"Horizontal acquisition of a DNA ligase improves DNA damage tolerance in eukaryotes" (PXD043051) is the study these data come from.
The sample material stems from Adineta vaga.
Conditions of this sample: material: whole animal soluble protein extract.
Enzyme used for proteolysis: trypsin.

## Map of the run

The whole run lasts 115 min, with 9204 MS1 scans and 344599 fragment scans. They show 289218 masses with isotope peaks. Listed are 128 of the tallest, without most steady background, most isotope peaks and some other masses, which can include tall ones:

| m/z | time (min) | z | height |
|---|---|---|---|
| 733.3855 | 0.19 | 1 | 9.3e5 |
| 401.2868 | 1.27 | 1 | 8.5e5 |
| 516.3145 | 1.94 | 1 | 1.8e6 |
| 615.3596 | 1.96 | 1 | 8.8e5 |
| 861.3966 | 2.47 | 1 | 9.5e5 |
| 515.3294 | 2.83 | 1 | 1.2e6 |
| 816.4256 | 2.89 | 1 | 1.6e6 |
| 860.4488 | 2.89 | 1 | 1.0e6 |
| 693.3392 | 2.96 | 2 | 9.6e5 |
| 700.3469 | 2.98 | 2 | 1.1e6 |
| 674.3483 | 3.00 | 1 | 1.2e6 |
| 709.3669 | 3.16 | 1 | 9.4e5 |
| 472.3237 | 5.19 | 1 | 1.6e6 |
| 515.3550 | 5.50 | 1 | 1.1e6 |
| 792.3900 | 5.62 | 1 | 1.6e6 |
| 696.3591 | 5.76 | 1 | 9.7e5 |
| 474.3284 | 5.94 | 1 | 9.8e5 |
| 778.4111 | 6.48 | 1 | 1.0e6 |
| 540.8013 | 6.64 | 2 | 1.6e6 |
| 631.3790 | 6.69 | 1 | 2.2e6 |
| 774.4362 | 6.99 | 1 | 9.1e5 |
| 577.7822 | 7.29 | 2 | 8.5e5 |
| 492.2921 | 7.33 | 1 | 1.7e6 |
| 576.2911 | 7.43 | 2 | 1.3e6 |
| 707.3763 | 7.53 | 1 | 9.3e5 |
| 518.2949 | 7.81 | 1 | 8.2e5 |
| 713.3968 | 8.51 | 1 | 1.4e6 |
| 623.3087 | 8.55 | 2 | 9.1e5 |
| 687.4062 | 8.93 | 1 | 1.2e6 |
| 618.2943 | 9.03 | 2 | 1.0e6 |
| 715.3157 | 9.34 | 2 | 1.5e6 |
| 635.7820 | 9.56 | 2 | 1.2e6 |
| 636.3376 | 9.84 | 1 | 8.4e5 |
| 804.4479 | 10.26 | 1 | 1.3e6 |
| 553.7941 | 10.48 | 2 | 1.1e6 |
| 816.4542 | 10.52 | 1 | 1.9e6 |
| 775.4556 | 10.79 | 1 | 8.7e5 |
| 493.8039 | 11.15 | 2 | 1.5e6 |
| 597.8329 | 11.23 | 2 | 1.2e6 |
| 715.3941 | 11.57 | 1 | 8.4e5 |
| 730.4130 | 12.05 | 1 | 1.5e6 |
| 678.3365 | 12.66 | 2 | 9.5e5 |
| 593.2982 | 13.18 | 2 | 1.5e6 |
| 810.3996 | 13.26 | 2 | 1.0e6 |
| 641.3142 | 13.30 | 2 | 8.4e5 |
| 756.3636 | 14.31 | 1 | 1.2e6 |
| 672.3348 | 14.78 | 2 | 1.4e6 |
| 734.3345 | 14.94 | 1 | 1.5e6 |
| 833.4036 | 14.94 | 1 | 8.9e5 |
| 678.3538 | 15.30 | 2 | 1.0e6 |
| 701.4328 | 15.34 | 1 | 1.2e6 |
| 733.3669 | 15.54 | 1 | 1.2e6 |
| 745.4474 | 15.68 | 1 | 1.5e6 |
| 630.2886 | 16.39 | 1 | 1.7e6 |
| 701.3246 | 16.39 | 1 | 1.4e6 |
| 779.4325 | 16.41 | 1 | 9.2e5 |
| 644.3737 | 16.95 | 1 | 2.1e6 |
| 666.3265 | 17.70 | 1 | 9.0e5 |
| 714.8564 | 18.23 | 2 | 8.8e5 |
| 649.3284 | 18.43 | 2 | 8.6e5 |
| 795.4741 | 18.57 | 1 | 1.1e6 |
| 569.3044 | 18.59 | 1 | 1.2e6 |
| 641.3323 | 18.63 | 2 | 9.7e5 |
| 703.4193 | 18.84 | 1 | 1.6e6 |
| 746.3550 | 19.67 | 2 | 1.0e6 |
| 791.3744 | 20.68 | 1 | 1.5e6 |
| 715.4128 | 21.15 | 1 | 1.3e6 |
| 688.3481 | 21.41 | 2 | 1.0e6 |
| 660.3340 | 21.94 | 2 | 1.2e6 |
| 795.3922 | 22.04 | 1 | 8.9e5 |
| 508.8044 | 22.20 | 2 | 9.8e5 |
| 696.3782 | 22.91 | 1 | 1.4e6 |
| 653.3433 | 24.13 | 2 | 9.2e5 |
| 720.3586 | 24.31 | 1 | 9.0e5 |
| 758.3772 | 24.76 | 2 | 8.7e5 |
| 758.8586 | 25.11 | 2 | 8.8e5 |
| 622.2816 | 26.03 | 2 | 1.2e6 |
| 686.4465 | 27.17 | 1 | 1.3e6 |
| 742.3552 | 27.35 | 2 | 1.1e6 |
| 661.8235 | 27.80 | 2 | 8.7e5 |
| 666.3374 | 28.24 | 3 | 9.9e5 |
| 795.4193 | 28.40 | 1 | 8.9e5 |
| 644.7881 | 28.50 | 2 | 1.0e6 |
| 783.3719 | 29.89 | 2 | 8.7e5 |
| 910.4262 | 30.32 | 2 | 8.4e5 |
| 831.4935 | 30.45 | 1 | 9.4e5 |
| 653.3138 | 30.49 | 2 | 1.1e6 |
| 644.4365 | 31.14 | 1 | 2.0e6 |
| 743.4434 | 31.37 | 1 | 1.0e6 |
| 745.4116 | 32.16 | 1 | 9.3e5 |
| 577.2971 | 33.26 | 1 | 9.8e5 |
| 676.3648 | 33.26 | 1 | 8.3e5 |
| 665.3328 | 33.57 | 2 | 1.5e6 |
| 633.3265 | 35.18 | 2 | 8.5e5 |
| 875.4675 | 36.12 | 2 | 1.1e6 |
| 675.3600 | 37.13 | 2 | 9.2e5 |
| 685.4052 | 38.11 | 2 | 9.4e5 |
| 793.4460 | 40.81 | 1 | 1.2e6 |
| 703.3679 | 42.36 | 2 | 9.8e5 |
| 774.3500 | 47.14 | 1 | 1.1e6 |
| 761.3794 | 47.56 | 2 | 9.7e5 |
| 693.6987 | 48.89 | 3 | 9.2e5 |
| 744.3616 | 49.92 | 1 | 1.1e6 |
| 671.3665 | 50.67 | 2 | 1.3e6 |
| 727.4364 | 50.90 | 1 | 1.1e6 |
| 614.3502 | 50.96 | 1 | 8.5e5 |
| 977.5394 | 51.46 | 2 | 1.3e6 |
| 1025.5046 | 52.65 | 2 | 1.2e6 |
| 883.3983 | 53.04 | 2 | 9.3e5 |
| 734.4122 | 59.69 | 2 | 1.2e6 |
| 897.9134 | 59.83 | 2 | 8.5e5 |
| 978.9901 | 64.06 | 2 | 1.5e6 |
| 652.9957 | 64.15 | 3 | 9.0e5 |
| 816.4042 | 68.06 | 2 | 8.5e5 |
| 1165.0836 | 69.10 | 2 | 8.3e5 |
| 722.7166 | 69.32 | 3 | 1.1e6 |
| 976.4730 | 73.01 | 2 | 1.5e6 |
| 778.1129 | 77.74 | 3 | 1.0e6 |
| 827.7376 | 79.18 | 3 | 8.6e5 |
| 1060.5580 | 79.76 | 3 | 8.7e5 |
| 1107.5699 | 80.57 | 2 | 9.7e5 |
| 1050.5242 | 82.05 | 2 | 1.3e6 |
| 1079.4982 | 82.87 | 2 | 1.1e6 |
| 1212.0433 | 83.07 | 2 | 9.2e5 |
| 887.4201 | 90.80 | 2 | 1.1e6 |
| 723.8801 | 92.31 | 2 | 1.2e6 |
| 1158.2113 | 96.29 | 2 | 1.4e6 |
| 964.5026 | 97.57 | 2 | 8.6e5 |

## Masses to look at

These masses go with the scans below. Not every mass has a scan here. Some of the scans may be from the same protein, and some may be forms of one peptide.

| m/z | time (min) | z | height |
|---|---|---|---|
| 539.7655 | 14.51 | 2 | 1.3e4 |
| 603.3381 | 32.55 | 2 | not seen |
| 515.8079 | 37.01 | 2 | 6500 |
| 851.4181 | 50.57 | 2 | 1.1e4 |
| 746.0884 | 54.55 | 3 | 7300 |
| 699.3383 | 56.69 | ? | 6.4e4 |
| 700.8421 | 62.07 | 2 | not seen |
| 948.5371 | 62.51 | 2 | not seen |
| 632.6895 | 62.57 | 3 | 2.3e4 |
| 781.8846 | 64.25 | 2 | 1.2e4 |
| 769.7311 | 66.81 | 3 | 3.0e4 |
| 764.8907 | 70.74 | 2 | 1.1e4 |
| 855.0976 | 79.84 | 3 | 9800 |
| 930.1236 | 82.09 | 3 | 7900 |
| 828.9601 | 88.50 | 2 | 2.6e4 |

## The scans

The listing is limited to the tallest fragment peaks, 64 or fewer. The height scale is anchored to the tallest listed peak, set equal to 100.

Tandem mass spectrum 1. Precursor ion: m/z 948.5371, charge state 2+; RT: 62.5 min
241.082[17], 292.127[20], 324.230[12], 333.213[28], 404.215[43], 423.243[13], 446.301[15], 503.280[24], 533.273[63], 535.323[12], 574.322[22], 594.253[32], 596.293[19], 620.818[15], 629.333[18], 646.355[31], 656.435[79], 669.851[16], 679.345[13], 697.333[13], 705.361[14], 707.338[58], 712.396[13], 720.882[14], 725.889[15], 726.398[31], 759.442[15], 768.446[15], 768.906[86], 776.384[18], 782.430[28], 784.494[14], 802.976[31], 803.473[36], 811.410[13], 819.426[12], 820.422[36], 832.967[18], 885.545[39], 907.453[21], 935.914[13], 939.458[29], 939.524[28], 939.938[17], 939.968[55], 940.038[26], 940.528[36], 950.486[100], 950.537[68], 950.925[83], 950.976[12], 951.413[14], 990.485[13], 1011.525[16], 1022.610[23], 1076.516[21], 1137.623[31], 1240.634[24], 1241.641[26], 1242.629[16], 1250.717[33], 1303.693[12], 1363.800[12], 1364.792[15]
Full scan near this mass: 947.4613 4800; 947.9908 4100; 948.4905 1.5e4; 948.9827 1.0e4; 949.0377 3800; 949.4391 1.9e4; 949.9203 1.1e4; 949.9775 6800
Peptide matches:
- YQLQIIDHTQPLLVSK, 0.99
Fragment annotation: 656.435 is y6 | 533.273 is b4 | 885.545 is y8 | 803.473 is y14^2+i | 1250.717 is y11 | 802.976 is y14^2 | 1137.623 is y10 | 646.355 is b5 | 333.213 is y3 | 782.430 is b13^2 | 939.524 is prec-H2O^2 | 1241.641 is b10+i | 940.038 is prec-NH3^2 | 1240.634 is b10 | 1022.610 is y9 | 292.127 is b2 | 629.333 is b5-NH3 | 1011.525 is b8 | 725.889 is b12^2 | 446.301 is y4 | 620.818 is b10^2 | 759.442 is b6 | 1364.792 is y12+i | 784.494 is y7 | 324.230 is int. PLL | 1363.800 is y12

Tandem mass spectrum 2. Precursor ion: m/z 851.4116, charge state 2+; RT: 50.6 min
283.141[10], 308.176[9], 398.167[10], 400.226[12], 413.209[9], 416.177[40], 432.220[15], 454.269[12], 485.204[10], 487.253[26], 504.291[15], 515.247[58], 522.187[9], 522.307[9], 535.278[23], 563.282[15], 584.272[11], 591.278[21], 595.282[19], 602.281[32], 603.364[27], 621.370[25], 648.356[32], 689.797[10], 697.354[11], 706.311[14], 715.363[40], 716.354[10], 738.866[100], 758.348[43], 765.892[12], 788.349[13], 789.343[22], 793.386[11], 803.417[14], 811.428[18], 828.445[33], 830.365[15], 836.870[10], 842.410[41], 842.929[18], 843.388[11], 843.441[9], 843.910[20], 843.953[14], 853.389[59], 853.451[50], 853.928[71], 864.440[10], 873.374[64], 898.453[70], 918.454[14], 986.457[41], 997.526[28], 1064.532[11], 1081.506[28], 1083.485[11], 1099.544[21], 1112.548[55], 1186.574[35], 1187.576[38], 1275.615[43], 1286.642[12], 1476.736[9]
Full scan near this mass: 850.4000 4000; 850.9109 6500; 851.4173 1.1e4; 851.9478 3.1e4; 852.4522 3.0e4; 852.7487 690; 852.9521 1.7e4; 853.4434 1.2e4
Peptide matches:
- DGKDVSLIDYYQER with an M+1 precursor, 0.99
Fragment annotation: 873.374 is y6 | 515.247 is b5 | 758.348 is y5 | 986.457 is y7 | 416.177 is b4 | 715.363 is b7 | 1187.576 is y9+i | 1186.574 is y9 | 828.445 is b8 | 602.281 is b6 | 487.253 is a5 | 1099.544 is y8 | 595.282 is y4 | 432.220 is y3 | 697.354 is b7-H2O | 584.272 is b6-H2O | 283.141 is b3-H2O | 398.167 is b4-H2O

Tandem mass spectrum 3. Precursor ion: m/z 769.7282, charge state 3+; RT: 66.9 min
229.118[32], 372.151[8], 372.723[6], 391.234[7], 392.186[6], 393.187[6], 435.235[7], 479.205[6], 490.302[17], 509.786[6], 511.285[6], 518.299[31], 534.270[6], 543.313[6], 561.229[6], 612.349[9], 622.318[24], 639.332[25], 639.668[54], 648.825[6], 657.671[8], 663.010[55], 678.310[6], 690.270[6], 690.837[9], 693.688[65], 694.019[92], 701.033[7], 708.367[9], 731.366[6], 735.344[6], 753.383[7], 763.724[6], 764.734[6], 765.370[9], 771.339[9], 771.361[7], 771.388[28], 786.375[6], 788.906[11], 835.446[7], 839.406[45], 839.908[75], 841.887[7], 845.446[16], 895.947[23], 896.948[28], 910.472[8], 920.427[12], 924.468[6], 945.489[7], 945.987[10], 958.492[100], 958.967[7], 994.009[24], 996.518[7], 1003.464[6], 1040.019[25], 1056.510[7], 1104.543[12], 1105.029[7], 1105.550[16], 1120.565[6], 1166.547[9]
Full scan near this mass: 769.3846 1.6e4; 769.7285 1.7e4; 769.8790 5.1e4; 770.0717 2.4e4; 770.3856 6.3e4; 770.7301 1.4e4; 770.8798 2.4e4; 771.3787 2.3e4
Peptide matches:
- VEYPELAEIQNDRPETYLK, 0.90
Fragment annotation: 958.492 is y16^2 | 694.019 is y17^3+i | 693.688 is y17^3 | 639.668 is y16^3+i | 229.118 is b2 | 1040.019 is y17^2 | 639.332 is y16^3 | 845.446 is y14^2 | 1104.543 is y18^2 | 788.906 is y13^2 | 753.383 is y12^2 | 731.366 is b6 | 392.186 is b3 | 763.724 is prec-H2O^3

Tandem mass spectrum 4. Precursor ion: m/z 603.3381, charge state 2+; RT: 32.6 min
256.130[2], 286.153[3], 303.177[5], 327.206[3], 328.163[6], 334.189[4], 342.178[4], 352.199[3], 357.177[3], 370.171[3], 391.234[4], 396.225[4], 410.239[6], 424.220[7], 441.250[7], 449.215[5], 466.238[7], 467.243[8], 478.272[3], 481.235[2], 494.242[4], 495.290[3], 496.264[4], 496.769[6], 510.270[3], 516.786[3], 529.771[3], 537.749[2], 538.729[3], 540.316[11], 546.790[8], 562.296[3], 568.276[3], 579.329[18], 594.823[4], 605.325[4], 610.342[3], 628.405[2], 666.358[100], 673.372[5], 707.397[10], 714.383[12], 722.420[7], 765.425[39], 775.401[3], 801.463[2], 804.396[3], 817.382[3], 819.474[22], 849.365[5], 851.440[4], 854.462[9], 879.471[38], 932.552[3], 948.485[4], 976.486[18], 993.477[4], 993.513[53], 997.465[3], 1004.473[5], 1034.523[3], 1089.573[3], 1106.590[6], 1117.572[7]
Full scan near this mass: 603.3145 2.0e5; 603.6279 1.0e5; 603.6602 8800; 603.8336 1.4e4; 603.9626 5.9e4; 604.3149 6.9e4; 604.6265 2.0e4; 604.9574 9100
Peptide matches:
- VINNVSIYQR, 0.99
Fragment annotation: 666.358 is y5 | 993.513 is y8 | 765.425 is y6 | 879.471 is y7 | 976.486 is y8-NH3 | 579.329 is y4 | 540.316 is b5 | 722.420 is b7-H2O | 441.250 is b4 | 466.238 is y3 | 424.220 is b4-NH3 | 328.163 is int. NNV | 1106.590 is y9 | 303.177 is y2 | 449.215 is y3-NH3 | 342.178 is int. INN | 594.823 is prec-NH3^2 | 1089.573 is y9-NH3 | 327.206 is b3 | 562.296 is y4-NH3 | 286.153 is y2-NH3

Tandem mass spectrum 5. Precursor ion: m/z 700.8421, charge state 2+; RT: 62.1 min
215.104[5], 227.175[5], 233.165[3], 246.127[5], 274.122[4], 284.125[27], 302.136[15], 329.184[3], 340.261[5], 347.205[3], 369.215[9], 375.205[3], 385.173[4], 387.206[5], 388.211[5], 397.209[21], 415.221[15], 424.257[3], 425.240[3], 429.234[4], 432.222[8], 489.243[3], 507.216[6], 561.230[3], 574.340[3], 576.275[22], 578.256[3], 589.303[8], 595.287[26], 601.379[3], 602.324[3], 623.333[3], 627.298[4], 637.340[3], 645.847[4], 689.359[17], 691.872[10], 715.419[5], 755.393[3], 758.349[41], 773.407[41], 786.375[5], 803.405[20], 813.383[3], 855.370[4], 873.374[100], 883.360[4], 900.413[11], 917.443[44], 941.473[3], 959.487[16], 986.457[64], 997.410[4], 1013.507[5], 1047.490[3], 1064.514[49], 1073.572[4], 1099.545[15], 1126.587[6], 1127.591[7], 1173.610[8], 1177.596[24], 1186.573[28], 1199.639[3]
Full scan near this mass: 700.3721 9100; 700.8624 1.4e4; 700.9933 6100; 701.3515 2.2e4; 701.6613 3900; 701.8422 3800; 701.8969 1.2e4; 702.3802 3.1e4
Peptide matches:
- DVSLIDYYQER, 0.99
Fragment annotation: 873.374 is y6 | 986.457 is y7 | 758.349 is y5 | 1186.573 is y9 | 284.125 is b3-H2O | 595.287 is y4 | 397.209 is b4-H2O | 1099.545 is y8 | 415.221 is b4 | 302.136 is b3 | 432.222 is y3 | 215.104 is b2 | 227.175 is int. LI | 429.234 is int. SLID | 855.370 is y6-H2O | 578.256 is y4-NH3

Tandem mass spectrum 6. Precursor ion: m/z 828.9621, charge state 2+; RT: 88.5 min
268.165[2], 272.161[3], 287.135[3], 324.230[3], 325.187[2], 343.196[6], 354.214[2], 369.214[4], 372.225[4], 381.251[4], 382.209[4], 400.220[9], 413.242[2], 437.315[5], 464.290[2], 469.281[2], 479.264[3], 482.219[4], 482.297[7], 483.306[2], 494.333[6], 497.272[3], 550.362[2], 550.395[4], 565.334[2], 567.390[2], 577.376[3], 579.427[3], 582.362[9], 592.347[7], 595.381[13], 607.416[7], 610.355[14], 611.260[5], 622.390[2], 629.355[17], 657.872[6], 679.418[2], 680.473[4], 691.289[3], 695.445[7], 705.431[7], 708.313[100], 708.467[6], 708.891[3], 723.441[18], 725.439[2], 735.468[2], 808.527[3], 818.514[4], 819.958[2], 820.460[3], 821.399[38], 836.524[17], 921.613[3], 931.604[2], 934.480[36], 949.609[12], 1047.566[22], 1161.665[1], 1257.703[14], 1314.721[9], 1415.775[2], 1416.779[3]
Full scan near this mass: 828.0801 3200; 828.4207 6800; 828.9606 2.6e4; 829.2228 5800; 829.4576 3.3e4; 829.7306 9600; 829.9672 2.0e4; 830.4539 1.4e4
Peptide matches:
- AGITGPILLIPEFC(+57.02)R, 0.99
Fragment annotation: 708.313 is y5 | 821.399 is y6 | 934.480 is y7 | 1047.566 is y8 | 723.441 is b8 | 629.355 is y10^2 | 836.524 is b9 | 610.355 is b7 | 1257.703 is y10 | 949.609 is b10 | 582.362 is a7 | 1314.721 is y11 | 400.220 is b5 | 695.445 is a8 | 592.347 is b7-H2O | 705.431 is b8-H2O | 343.196 is b4 | 657.872 is y11^2 | 437.315 is int. PILL | 611.260 is y4 | 372.225 is a5 | 550.395 is int. PILLI | 482.219 is y3 | 382.209 is b5-H2O | 369.214 is int. ITGP | 818.514 is b9-H2O | 381.251 is int. GPIL | 808.527 is a9 | 691.289 is y5-NH3 | 272.161 is int. GIT | 324.230 is int. PIL | 1416.779 is y12+i | 820.460 is prec-H2O^2+i | 921.613 is a10 | 497.272 is b6 | 479.264 is b6-H2O | 469.281 is a6 | 1415.775 is y12 | 268.165 is int. GPI | 325.187 is b4-H2O | 819.958 is prec-H2O^2 | 931.604 is b10-H2O

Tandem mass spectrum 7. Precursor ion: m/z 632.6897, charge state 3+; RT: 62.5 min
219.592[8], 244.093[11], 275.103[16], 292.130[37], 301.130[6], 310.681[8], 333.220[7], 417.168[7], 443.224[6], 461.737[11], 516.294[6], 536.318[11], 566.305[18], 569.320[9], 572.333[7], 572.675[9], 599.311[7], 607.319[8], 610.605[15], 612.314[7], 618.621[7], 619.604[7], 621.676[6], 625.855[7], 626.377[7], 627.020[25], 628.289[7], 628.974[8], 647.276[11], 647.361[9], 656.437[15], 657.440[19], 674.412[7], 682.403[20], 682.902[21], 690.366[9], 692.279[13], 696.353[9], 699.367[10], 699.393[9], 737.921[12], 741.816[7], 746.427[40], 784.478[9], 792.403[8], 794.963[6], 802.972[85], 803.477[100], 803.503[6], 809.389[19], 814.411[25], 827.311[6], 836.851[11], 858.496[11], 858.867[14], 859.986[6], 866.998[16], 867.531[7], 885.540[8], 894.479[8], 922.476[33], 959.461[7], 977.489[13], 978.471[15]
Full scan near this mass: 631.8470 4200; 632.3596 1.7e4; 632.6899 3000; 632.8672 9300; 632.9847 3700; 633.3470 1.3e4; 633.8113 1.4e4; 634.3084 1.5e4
Same neutral mass as scan 1, in a different charge state and at about the same time. Shared peaks include scan 1's b2, y6, y7, y8 and y14^2.
Peptide matches:
- YQLQIIDHTQPLLVSK, 0.99
Fragment annotation: 803.477 is y14^2+i | 802.972 is y14^2 | 746.427 is y13^2 | 292.130 is b2 | 627.020 is prec-NH3^3 | 682.902 is y12^2+i | 682.403 is y12^2 | 275.103 is b2-NH3 | 866.998 is y15^2 | 656.437 is y6 | 737.921 is y13-NH3^2 | 858.496 is y15-NH3^2 | 784.478 is y7 | 569.320 is y10^2 | 885.540 is y8 | 625.855 is y11^2 | 867.531 is y8-H2O | 612.314 is b10-NH3^2

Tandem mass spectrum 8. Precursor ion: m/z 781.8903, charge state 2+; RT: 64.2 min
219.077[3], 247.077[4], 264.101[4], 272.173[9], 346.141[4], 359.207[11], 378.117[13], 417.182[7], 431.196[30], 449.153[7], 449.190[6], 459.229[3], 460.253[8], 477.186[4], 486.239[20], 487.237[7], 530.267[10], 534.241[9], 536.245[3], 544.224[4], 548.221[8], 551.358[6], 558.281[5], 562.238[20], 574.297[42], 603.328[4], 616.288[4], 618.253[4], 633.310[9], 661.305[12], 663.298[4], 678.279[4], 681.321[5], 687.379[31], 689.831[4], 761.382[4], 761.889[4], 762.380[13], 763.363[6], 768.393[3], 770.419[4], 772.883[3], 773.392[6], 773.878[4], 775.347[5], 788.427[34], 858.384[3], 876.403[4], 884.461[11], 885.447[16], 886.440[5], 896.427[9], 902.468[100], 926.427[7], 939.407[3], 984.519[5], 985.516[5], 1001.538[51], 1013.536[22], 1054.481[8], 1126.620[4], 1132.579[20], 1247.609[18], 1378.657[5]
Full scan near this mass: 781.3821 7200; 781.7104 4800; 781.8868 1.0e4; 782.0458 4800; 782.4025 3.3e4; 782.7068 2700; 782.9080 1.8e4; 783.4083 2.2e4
Peptide matches:
- ALMDMVNTINTSPR, 0.99
Fragment annotation: 902.468 is y8 | 1001.538 is y9 | 574.297 is y5 | 788.427 is y7 | 687.379 is y6 | 431.196 is b4 | 1132.579 is y10 | 562.238 is b5 | 1247.609 is y11 | 885.447 is y8-NH3 | 378.117 is int. MDM | 661.305 is b6 | 884.461 is y8-H2O | 359.207 is y3 | 633.310 is a6 | 272.173 is y2 | 534.241 is a5 | 460.253 is y4 | 985.516 is y9-NH3+i | 1378.657 is y12 | 681.321 is y12-NH3^2 | 984.519 is y9-NH3 | 775.347 is b7 | 558.281 is y10-NH3^2 | 689.831 is y12^2 | 544.224 is b5-H2O | 346.141 is int. DMV | 477.186 is int. MDMV | 876.403 is b8 | 247.077 is int. MD | 770.419 is y7-H2O | 772.883 is prec-H2O^2 | 858.384 is b8-H2O

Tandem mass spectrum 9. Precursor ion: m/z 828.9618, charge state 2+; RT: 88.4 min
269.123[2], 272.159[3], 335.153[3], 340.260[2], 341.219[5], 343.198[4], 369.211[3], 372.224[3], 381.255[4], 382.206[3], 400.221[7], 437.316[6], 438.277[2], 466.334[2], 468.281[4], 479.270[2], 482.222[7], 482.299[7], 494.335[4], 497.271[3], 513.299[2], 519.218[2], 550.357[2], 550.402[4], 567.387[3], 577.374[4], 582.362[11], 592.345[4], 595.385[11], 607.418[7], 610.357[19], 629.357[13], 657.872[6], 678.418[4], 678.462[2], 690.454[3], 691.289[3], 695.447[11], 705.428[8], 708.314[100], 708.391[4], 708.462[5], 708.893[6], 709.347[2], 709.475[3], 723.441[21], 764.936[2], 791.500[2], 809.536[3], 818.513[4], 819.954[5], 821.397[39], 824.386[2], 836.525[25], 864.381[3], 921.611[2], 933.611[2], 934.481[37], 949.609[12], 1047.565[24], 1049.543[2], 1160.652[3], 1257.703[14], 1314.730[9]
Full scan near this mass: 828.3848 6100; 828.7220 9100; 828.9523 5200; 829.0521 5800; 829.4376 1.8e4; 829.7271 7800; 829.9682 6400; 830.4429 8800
The same precursor as scan 6 and at about the same time. The peaks in common include that scan's y5, y6, y7, y8, y10, y10^2, y11 and y11^2.
Peptide matches:
- AGITGPILLIPEFC(+57.02)R, 0.99
Fragment annotation: 708.314 is y5 | 821.397 is y6 | 934.481 is y7 | 836.525 is b9 | 1047.565 is y8 | 723.441 is b8 | 610.357 is b7 | 1257.703 is y10 | 629.357 is y10^2 | 949.609 is b10 | 695.447 is a8 | 582.362 is a7 | 1314.730 is y11 | 705.428 is b8-H2O | 400.221 is b5 | 482.222 is y3 | 657.872 is y11^2 | 437.316 is int. PILL | 708.893 is y12^2+i | 819.954 is prec-H2O^2 | 343.198 is b4 | 818.513 is b9-H2O | 592.345 is b7-H2O | 708.391 is y12^2 | 691.289 is y5-NH3 | 1160.652 is y9 | 372.224 is a5 | 272.159 is int. GIT | 369.211 is int. ITGP | 335.153 is y2 | 497.271 is b6 | 382.206 is b5-H2O | 921.611 is a10 | 340.260 is int. ILL | 764.936 is y13^2

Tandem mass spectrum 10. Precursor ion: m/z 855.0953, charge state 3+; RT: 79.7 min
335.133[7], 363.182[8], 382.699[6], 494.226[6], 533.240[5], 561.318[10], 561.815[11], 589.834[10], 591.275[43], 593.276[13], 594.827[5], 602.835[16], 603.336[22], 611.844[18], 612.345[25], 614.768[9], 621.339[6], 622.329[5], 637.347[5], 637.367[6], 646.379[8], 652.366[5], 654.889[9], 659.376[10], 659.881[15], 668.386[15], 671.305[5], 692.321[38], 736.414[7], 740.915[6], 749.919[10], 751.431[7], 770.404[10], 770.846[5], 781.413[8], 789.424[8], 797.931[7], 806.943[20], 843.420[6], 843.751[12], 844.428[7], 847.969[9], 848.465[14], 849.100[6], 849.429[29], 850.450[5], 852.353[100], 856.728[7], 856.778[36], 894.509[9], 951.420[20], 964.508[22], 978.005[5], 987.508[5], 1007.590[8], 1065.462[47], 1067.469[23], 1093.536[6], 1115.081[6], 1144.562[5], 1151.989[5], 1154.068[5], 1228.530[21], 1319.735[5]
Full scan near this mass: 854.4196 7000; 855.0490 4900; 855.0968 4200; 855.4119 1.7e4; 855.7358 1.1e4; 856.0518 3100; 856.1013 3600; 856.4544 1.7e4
Peptide matches: no confident match

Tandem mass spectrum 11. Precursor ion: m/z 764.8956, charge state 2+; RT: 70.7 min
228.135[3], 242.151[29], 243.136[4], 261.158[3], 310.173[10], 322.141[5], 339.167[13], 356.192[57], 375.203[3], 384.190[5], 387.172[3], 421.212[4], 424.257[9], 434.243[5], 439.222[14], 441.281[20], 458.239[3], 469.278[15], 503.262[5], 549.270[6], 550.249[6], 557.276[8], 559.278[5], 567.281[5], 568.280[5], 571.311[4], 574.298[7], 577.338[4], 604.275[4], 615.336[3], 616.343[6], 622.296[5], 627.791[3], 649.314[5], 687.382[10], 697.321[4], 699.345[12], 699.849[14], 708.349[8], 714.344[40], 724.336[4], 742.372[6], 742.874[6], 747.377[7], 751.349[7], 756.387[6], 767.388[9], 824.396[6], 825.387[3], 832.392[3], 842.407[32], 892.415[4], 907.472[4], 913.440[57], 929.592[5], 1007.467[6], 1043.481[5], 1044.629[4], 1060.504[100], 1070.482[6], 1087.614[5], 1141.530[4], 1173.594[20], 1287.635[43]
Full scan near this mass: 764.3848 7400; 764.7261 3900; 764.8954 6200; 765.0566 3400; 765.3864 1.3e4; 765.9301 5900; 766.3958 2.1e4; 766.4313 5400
Peptide matches:
- LQNIFAQFQEYK, 0.99
Fragment annotation: 1060.504 is y8 | 913.440 is y7 | 356.192 is b3 | 1287.635 is y10 | 714.344 is y5 | 842.407 is y6 | 242.151 is b2 | 1173.594 is y9 | 441.281 is a4 | 469.278 is b4 | 439.222 is y3 | 699.849 is y11-NH3^2 | 339.167 is b3-NH3 | 699.345 is y11-H2O^2 | 687.382 is b6 | 310.173 is y2 | 708.349 is y11^2 | 550.249 is y4-NH3 | 616.343 is b5 | 756.387 is prec-NH3^2 | 824.396 is y6-H2O | 549.270 is y4-H2O | 1043.481 is y8-NH3 | 567.281 is y4 | 503.262 is int. QNIF | 421.212 is y3-H2O | 697.321 is y5-NH3 | 261.158 is int. IF | 375.203 is int. NIF | 825.387 is y6-NH3 | 228.135 is int. NI

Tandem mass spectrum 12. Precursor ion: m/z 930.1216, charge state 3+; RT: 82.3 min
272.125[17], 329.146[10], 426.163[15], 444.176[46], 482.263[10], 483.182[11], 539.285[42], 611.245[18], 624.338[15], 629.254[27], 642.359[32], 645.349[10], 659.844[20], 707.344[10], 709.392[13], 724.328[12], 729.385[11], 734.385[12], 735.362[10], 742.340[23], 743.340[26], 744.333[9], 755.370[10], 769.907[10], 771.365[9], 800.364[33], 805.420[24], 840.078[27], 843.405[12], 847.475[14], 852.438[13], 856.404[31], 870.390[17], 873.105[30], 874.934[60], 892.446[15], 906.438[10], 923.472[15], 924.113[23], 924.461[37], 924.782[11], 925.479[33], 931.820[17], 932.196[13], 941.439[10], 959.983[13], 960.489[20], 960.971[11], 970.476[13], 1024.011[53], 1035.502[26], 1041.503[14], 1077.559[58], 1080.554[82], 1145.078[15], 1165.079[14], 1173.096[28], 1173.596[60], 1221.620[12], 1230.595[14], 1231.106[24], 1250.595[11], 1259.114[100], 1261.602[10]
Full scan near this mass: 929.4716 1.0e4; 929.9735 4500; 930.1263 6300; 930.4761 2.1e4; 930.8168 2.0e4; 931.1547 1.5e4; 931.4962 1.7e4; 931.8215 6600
Peptide matches:
- DGVGDGQLQAVYEHELPQIEQTFSK, 0.90
Fragment annotation: 1259.114 is y22^2 | 1080.554 is y18^2 | 1173.596 is y20^2+i | 874.934 is y14^2 | 1077.559 is y9 | 1024.011 is y17^2 | 444.176 is b5 | 539.285 is y9^2 | 924.461 is y15^2 | 856.404 is b16^2 | 1173.096 is y20^2 | 629.254 is b7 | 1231.106 is y21^2+i | 742.340 is b8 | 924.113 is prec-H2O^3 | 960.489 is y16^2+i | 611.245 is b7-H2O | 870.390 is b9 | 272.125 is b3 | 426.163 is b5-H2O | 1230.595 is y21^2 | 959.983 is y16^2 | 852.438 is y7 | 1221.620 is y21-H2O^2 | 724.328 is b8-H2O | 1250.595 is y22-NH3^2 | 483.182 is b6-H2O | 482.263 is y4 | 941.439 is b10 | 329.146 is b4

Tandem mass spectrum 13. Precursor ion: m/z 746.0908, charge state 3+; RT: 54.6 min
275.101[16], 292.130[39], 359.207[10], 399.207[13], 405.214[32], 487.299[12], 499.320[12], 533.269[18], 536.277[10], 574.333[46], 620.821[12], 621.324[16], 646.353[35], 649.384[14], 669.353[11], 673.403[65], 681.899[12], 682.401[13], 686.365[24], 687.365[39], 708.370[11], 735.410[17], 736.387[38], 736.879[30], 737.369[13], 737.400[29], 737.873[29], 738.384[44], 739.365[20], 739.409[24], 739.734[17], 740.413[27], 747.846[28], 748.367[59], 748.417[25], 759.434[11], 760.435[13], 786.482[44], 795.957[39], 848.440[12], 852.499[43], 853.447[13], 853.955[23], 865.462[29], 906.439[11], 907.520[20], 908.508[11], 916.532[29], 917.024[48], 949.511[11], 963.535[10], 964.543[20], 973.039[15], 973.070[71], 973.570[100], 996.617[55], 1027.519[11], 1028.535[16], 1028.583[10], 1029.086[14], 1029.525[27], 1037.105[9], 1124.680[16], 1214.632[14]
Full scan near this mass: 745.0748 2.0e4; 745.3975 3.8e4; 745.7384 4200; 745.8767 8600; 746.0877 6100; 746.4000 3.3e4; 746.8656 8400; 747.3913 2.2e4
Against scan 1, this peptide measures about 340.19 Da heavier. Shared peaks include scan 1's b2, b4, b5, b6 and b10^2. Shifted by that mass, divided by the ion's charge: that scan's y3 to 673.403 (y6 here), y4 to 786.482 (y7 here), y6 to 996.617 (y9 here), y7 to 1124.680 (y10 here), y14^2 to 973.070 (y17^2 here).
Peptide matches:
- YQLQIIDHTQPLLVSKPSR, 0.99
Fragment annotation: 973.570 is y17^2+i | 973.070 is y17^2 | 673.403 is y6 | 996.617 is y9 | 574.333 is y5 | 786.482 is y7 | 852.499 is y15^2 | 795.957 is y14^2 | 292.130 is b2 | 646.353 is b5 | 405.214 is b3 | 916.532 is y16^2 | 740.413 is prec-NH3^3 | 739.409 is y13^2 | 964.543 is y17-NH3^2 | 907.520 is y16-H2O^2 | 533.269 is b4 | 621.324 is b10^2+i | 1124.680 is y10 | 275.101 is b2-NH3 | 1029.086 is y18-NH3^2+i | 682.401 is y12^2+i | 487.299 is y4 | 681.899 is y12^2 | 620.821 is b10^2 | 669.353 is b11^2 | 759.434 is b6 | 1028.583 is y18-NH3^2 | 359.207 is y3 | 1037.105 is y18^2

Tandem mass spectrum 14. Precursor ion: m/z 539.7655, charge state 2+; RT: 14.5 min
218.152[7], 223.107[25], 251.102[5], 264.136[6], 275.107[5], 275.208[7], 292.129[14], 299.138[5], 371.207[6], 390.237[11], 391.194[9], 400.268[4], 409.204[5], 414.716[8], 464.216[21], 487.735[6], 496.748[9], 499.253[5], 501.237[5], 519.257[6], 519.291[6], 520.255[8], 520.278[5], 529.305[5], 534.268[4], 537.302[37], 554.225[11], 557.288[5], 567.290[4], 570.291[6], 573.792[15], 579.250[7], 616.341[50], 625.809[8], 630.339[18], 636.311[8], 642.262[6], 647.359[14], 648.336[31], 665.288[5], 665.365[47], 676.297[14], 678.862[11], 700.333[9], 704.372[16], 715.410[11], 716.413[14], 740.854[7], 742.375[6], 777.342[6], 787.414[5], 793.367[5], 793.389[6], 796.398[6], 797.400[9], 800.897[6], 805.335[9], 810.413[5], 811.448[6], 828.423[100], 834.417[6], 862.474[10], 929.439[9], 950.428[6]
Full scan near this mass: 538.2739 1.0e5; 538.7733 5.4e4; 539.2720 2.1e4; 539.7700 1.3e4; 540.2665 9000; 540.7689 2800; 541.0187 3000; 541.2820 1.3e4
Peptide matches:
- SYYQFDKK, 0.90
Fragment annotation: 828.423 is y6 | 665.365 is y5 | 537.302 is y4 | 648.336 is y5-NH3 | 223.107 is a2 | 292.129 is int. YQ | 554.225 is int. YQFD | 390.237 is y3 | 391.194 is int. FDK | 414.716 is y6^2 | 275.208 is y2 | 519.291 is y4-H2O | 487.735 is y7-NH3^2 | 519.257 is int. QFDK | 264.136 is int. YQ-CO | 251.102 is b2 | 520.278 is y4-NH3 | 810.413 is y6-H2O

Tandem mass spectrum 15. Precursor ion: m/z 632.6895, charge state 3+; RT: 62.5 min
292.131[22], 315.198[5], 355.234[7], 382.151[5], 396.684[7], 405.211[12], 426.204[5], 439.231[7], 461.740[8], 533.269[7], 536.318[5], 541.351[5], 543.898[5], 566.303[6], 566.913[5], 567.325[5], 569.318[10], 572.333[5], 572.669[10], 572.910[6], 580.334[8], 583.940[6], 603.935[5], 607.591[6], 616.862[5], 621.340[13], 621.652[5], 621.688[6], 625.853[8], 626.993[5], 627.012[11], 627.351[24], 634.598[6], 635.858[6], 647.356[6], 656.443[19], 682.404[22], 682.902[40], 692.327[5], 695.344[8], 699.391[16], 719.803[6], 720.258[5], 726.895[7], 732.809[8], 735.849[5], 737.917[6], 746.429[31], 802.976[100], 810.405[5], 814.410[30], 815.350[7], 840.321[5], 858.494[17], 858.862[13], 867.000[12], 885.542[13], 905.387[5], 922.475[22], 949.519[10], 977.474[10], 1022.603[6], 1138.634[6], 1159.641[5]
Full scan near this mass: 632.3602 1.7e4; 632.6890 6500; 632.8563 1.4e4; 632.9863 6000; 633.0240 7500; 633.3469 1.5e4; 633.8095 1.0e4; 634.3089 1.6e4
The same precursor as scan 7 and at about the same time. The peaks in common include that scan's y6, y8, y10^2, y11^2, y12^2, y13^2, y14^2 and y15^2.
Peptide matches:
- YQLQIIDHTQPLLVSK, 0.99
Fragment annotation: 802.976 is y14^2 | 746.429 is y13^2 | 627.351 is prec-NH3^3+i | 682.404 is y12^2 | 292.131 is b2 | 656.443 is y6 | 858.494 is y15-NH3^2 | 885.542 is y8 | 405.211 is b3 | 867.000 is y15^2 | 627.012 is prec-NH3^3 | 569.318 is y10^2 | 625.853 is y11^2 | 355.234 is int. LQI | 533.269 is b4 | 1022.603 is y9 | 737.917 is y13-NH3^2 | 315.198 is y3-H2O | 616.862 is y11-H2O^2

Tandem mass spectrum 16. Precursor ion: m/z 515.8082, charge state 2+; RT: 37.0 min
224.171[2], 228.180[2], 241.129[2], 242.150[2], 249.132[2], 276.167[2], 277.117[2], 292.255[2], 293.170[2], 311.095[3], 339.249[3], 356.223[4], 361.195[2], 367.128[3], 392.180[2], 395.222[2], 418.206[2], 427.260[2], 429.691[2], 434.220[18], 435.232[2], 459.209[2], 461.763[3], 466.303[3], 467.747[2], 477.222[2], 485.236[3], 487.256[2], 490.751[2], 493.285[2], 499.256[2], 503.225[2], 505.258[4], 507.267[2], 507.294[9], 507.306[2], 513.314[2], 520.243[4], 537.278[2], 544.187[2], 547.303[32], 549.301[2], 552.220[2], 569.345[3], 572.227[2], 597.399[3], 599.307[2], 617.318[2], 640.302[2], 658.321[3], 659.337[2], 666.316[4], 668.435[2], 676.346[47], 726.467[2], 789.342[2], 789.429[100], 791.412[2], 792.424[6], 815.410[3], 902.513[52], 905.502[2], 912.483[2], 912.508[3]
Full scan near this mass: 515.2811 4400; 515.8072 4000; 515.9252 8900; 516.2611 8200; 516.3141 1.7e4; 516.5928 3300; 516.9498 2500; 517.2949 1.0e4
Peptide matches:
- KLLELAGMR, 0.99
Fragment annotation: 789.429 is y7 | 902.513 is y8 | 676.346 is y6 | 547.303 is y5 | 434.220 is y4 | 507.294 is prec-NH3^2 | 597.399 is b5 | 466.303 is b4-H2O | 395.222 is y7^2 | 242.150 is int. LAG | 668.435 is b6

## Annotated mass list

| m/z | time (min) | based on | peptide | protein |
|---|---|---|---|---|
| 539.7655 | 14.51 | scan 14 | SYYQFDKK | Uncharacterized protein (A0A813THE0) |
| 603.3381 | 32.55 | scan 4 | VINNVSIYQR | Uncharacterized protein (A0A813THE0) |
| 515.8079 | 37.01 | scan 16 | KLLELAGMR | Uncharacterized protein (A0A813THE0) |
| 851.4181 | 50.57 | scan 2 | DGKDVSLIDYYQER with an M+1 precursor | Uncharacterized protein (A0A813THE0) |
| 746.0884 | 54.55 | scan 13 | YQLQIIDHTQPLLVSKPSR | Uncharacterized protein (A0A813THE0) |
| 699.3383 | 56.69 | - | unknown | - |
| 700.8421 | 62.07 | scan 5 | DVSLIDYYQER | Uncharacterized protein (A0A813THE0) |
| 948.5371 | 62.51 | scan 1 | YQLQIIDHTQPLLVSK | Uncharacterized protein (A0A813THE0) |
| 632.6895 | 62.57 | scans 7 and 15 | YQLQIIDHTQPLLVSK | Uncharacterized protein (A0A813THE0) |
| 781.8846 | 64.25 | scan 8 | ALMDMVNTINTSPR | Uncharacterized protein (A0A813THE0) |
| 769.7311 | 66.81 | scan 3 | VEYPELAEIQNDRPETYLK | Uncharacterized protein (A0A813THE0) |
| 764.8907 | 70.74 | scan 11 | LQNIFAQFQEYK | Uncharacterized protein (A0A813THE0) |
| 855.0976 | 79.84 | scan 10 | unknown | - |
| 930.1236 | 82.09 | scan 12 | DGVGDGQLQAVYEHELPQIEQTFSK | Uncharacterized protein (A0A813THE0) |
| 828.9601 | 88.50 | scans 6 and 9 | AGITGPILLIPEFC(+57.02)R | Uncharacterized protein (A0A813THE0) |

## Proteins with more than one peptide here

- Scans 1, 2, 3, 4, 5, 6, 7, 8, 9, 11, 12, 13, 14, 15 and 16: 12 peptides of Uncharacterized protein (EDS130_LOCUS5270, A0A813THE0, Adineta ricciae). These scans cover residues 257-265, 270-277, 312-333, 376-408, 413-427, 459-472, 565-583 and 743-767 of its 902 residues.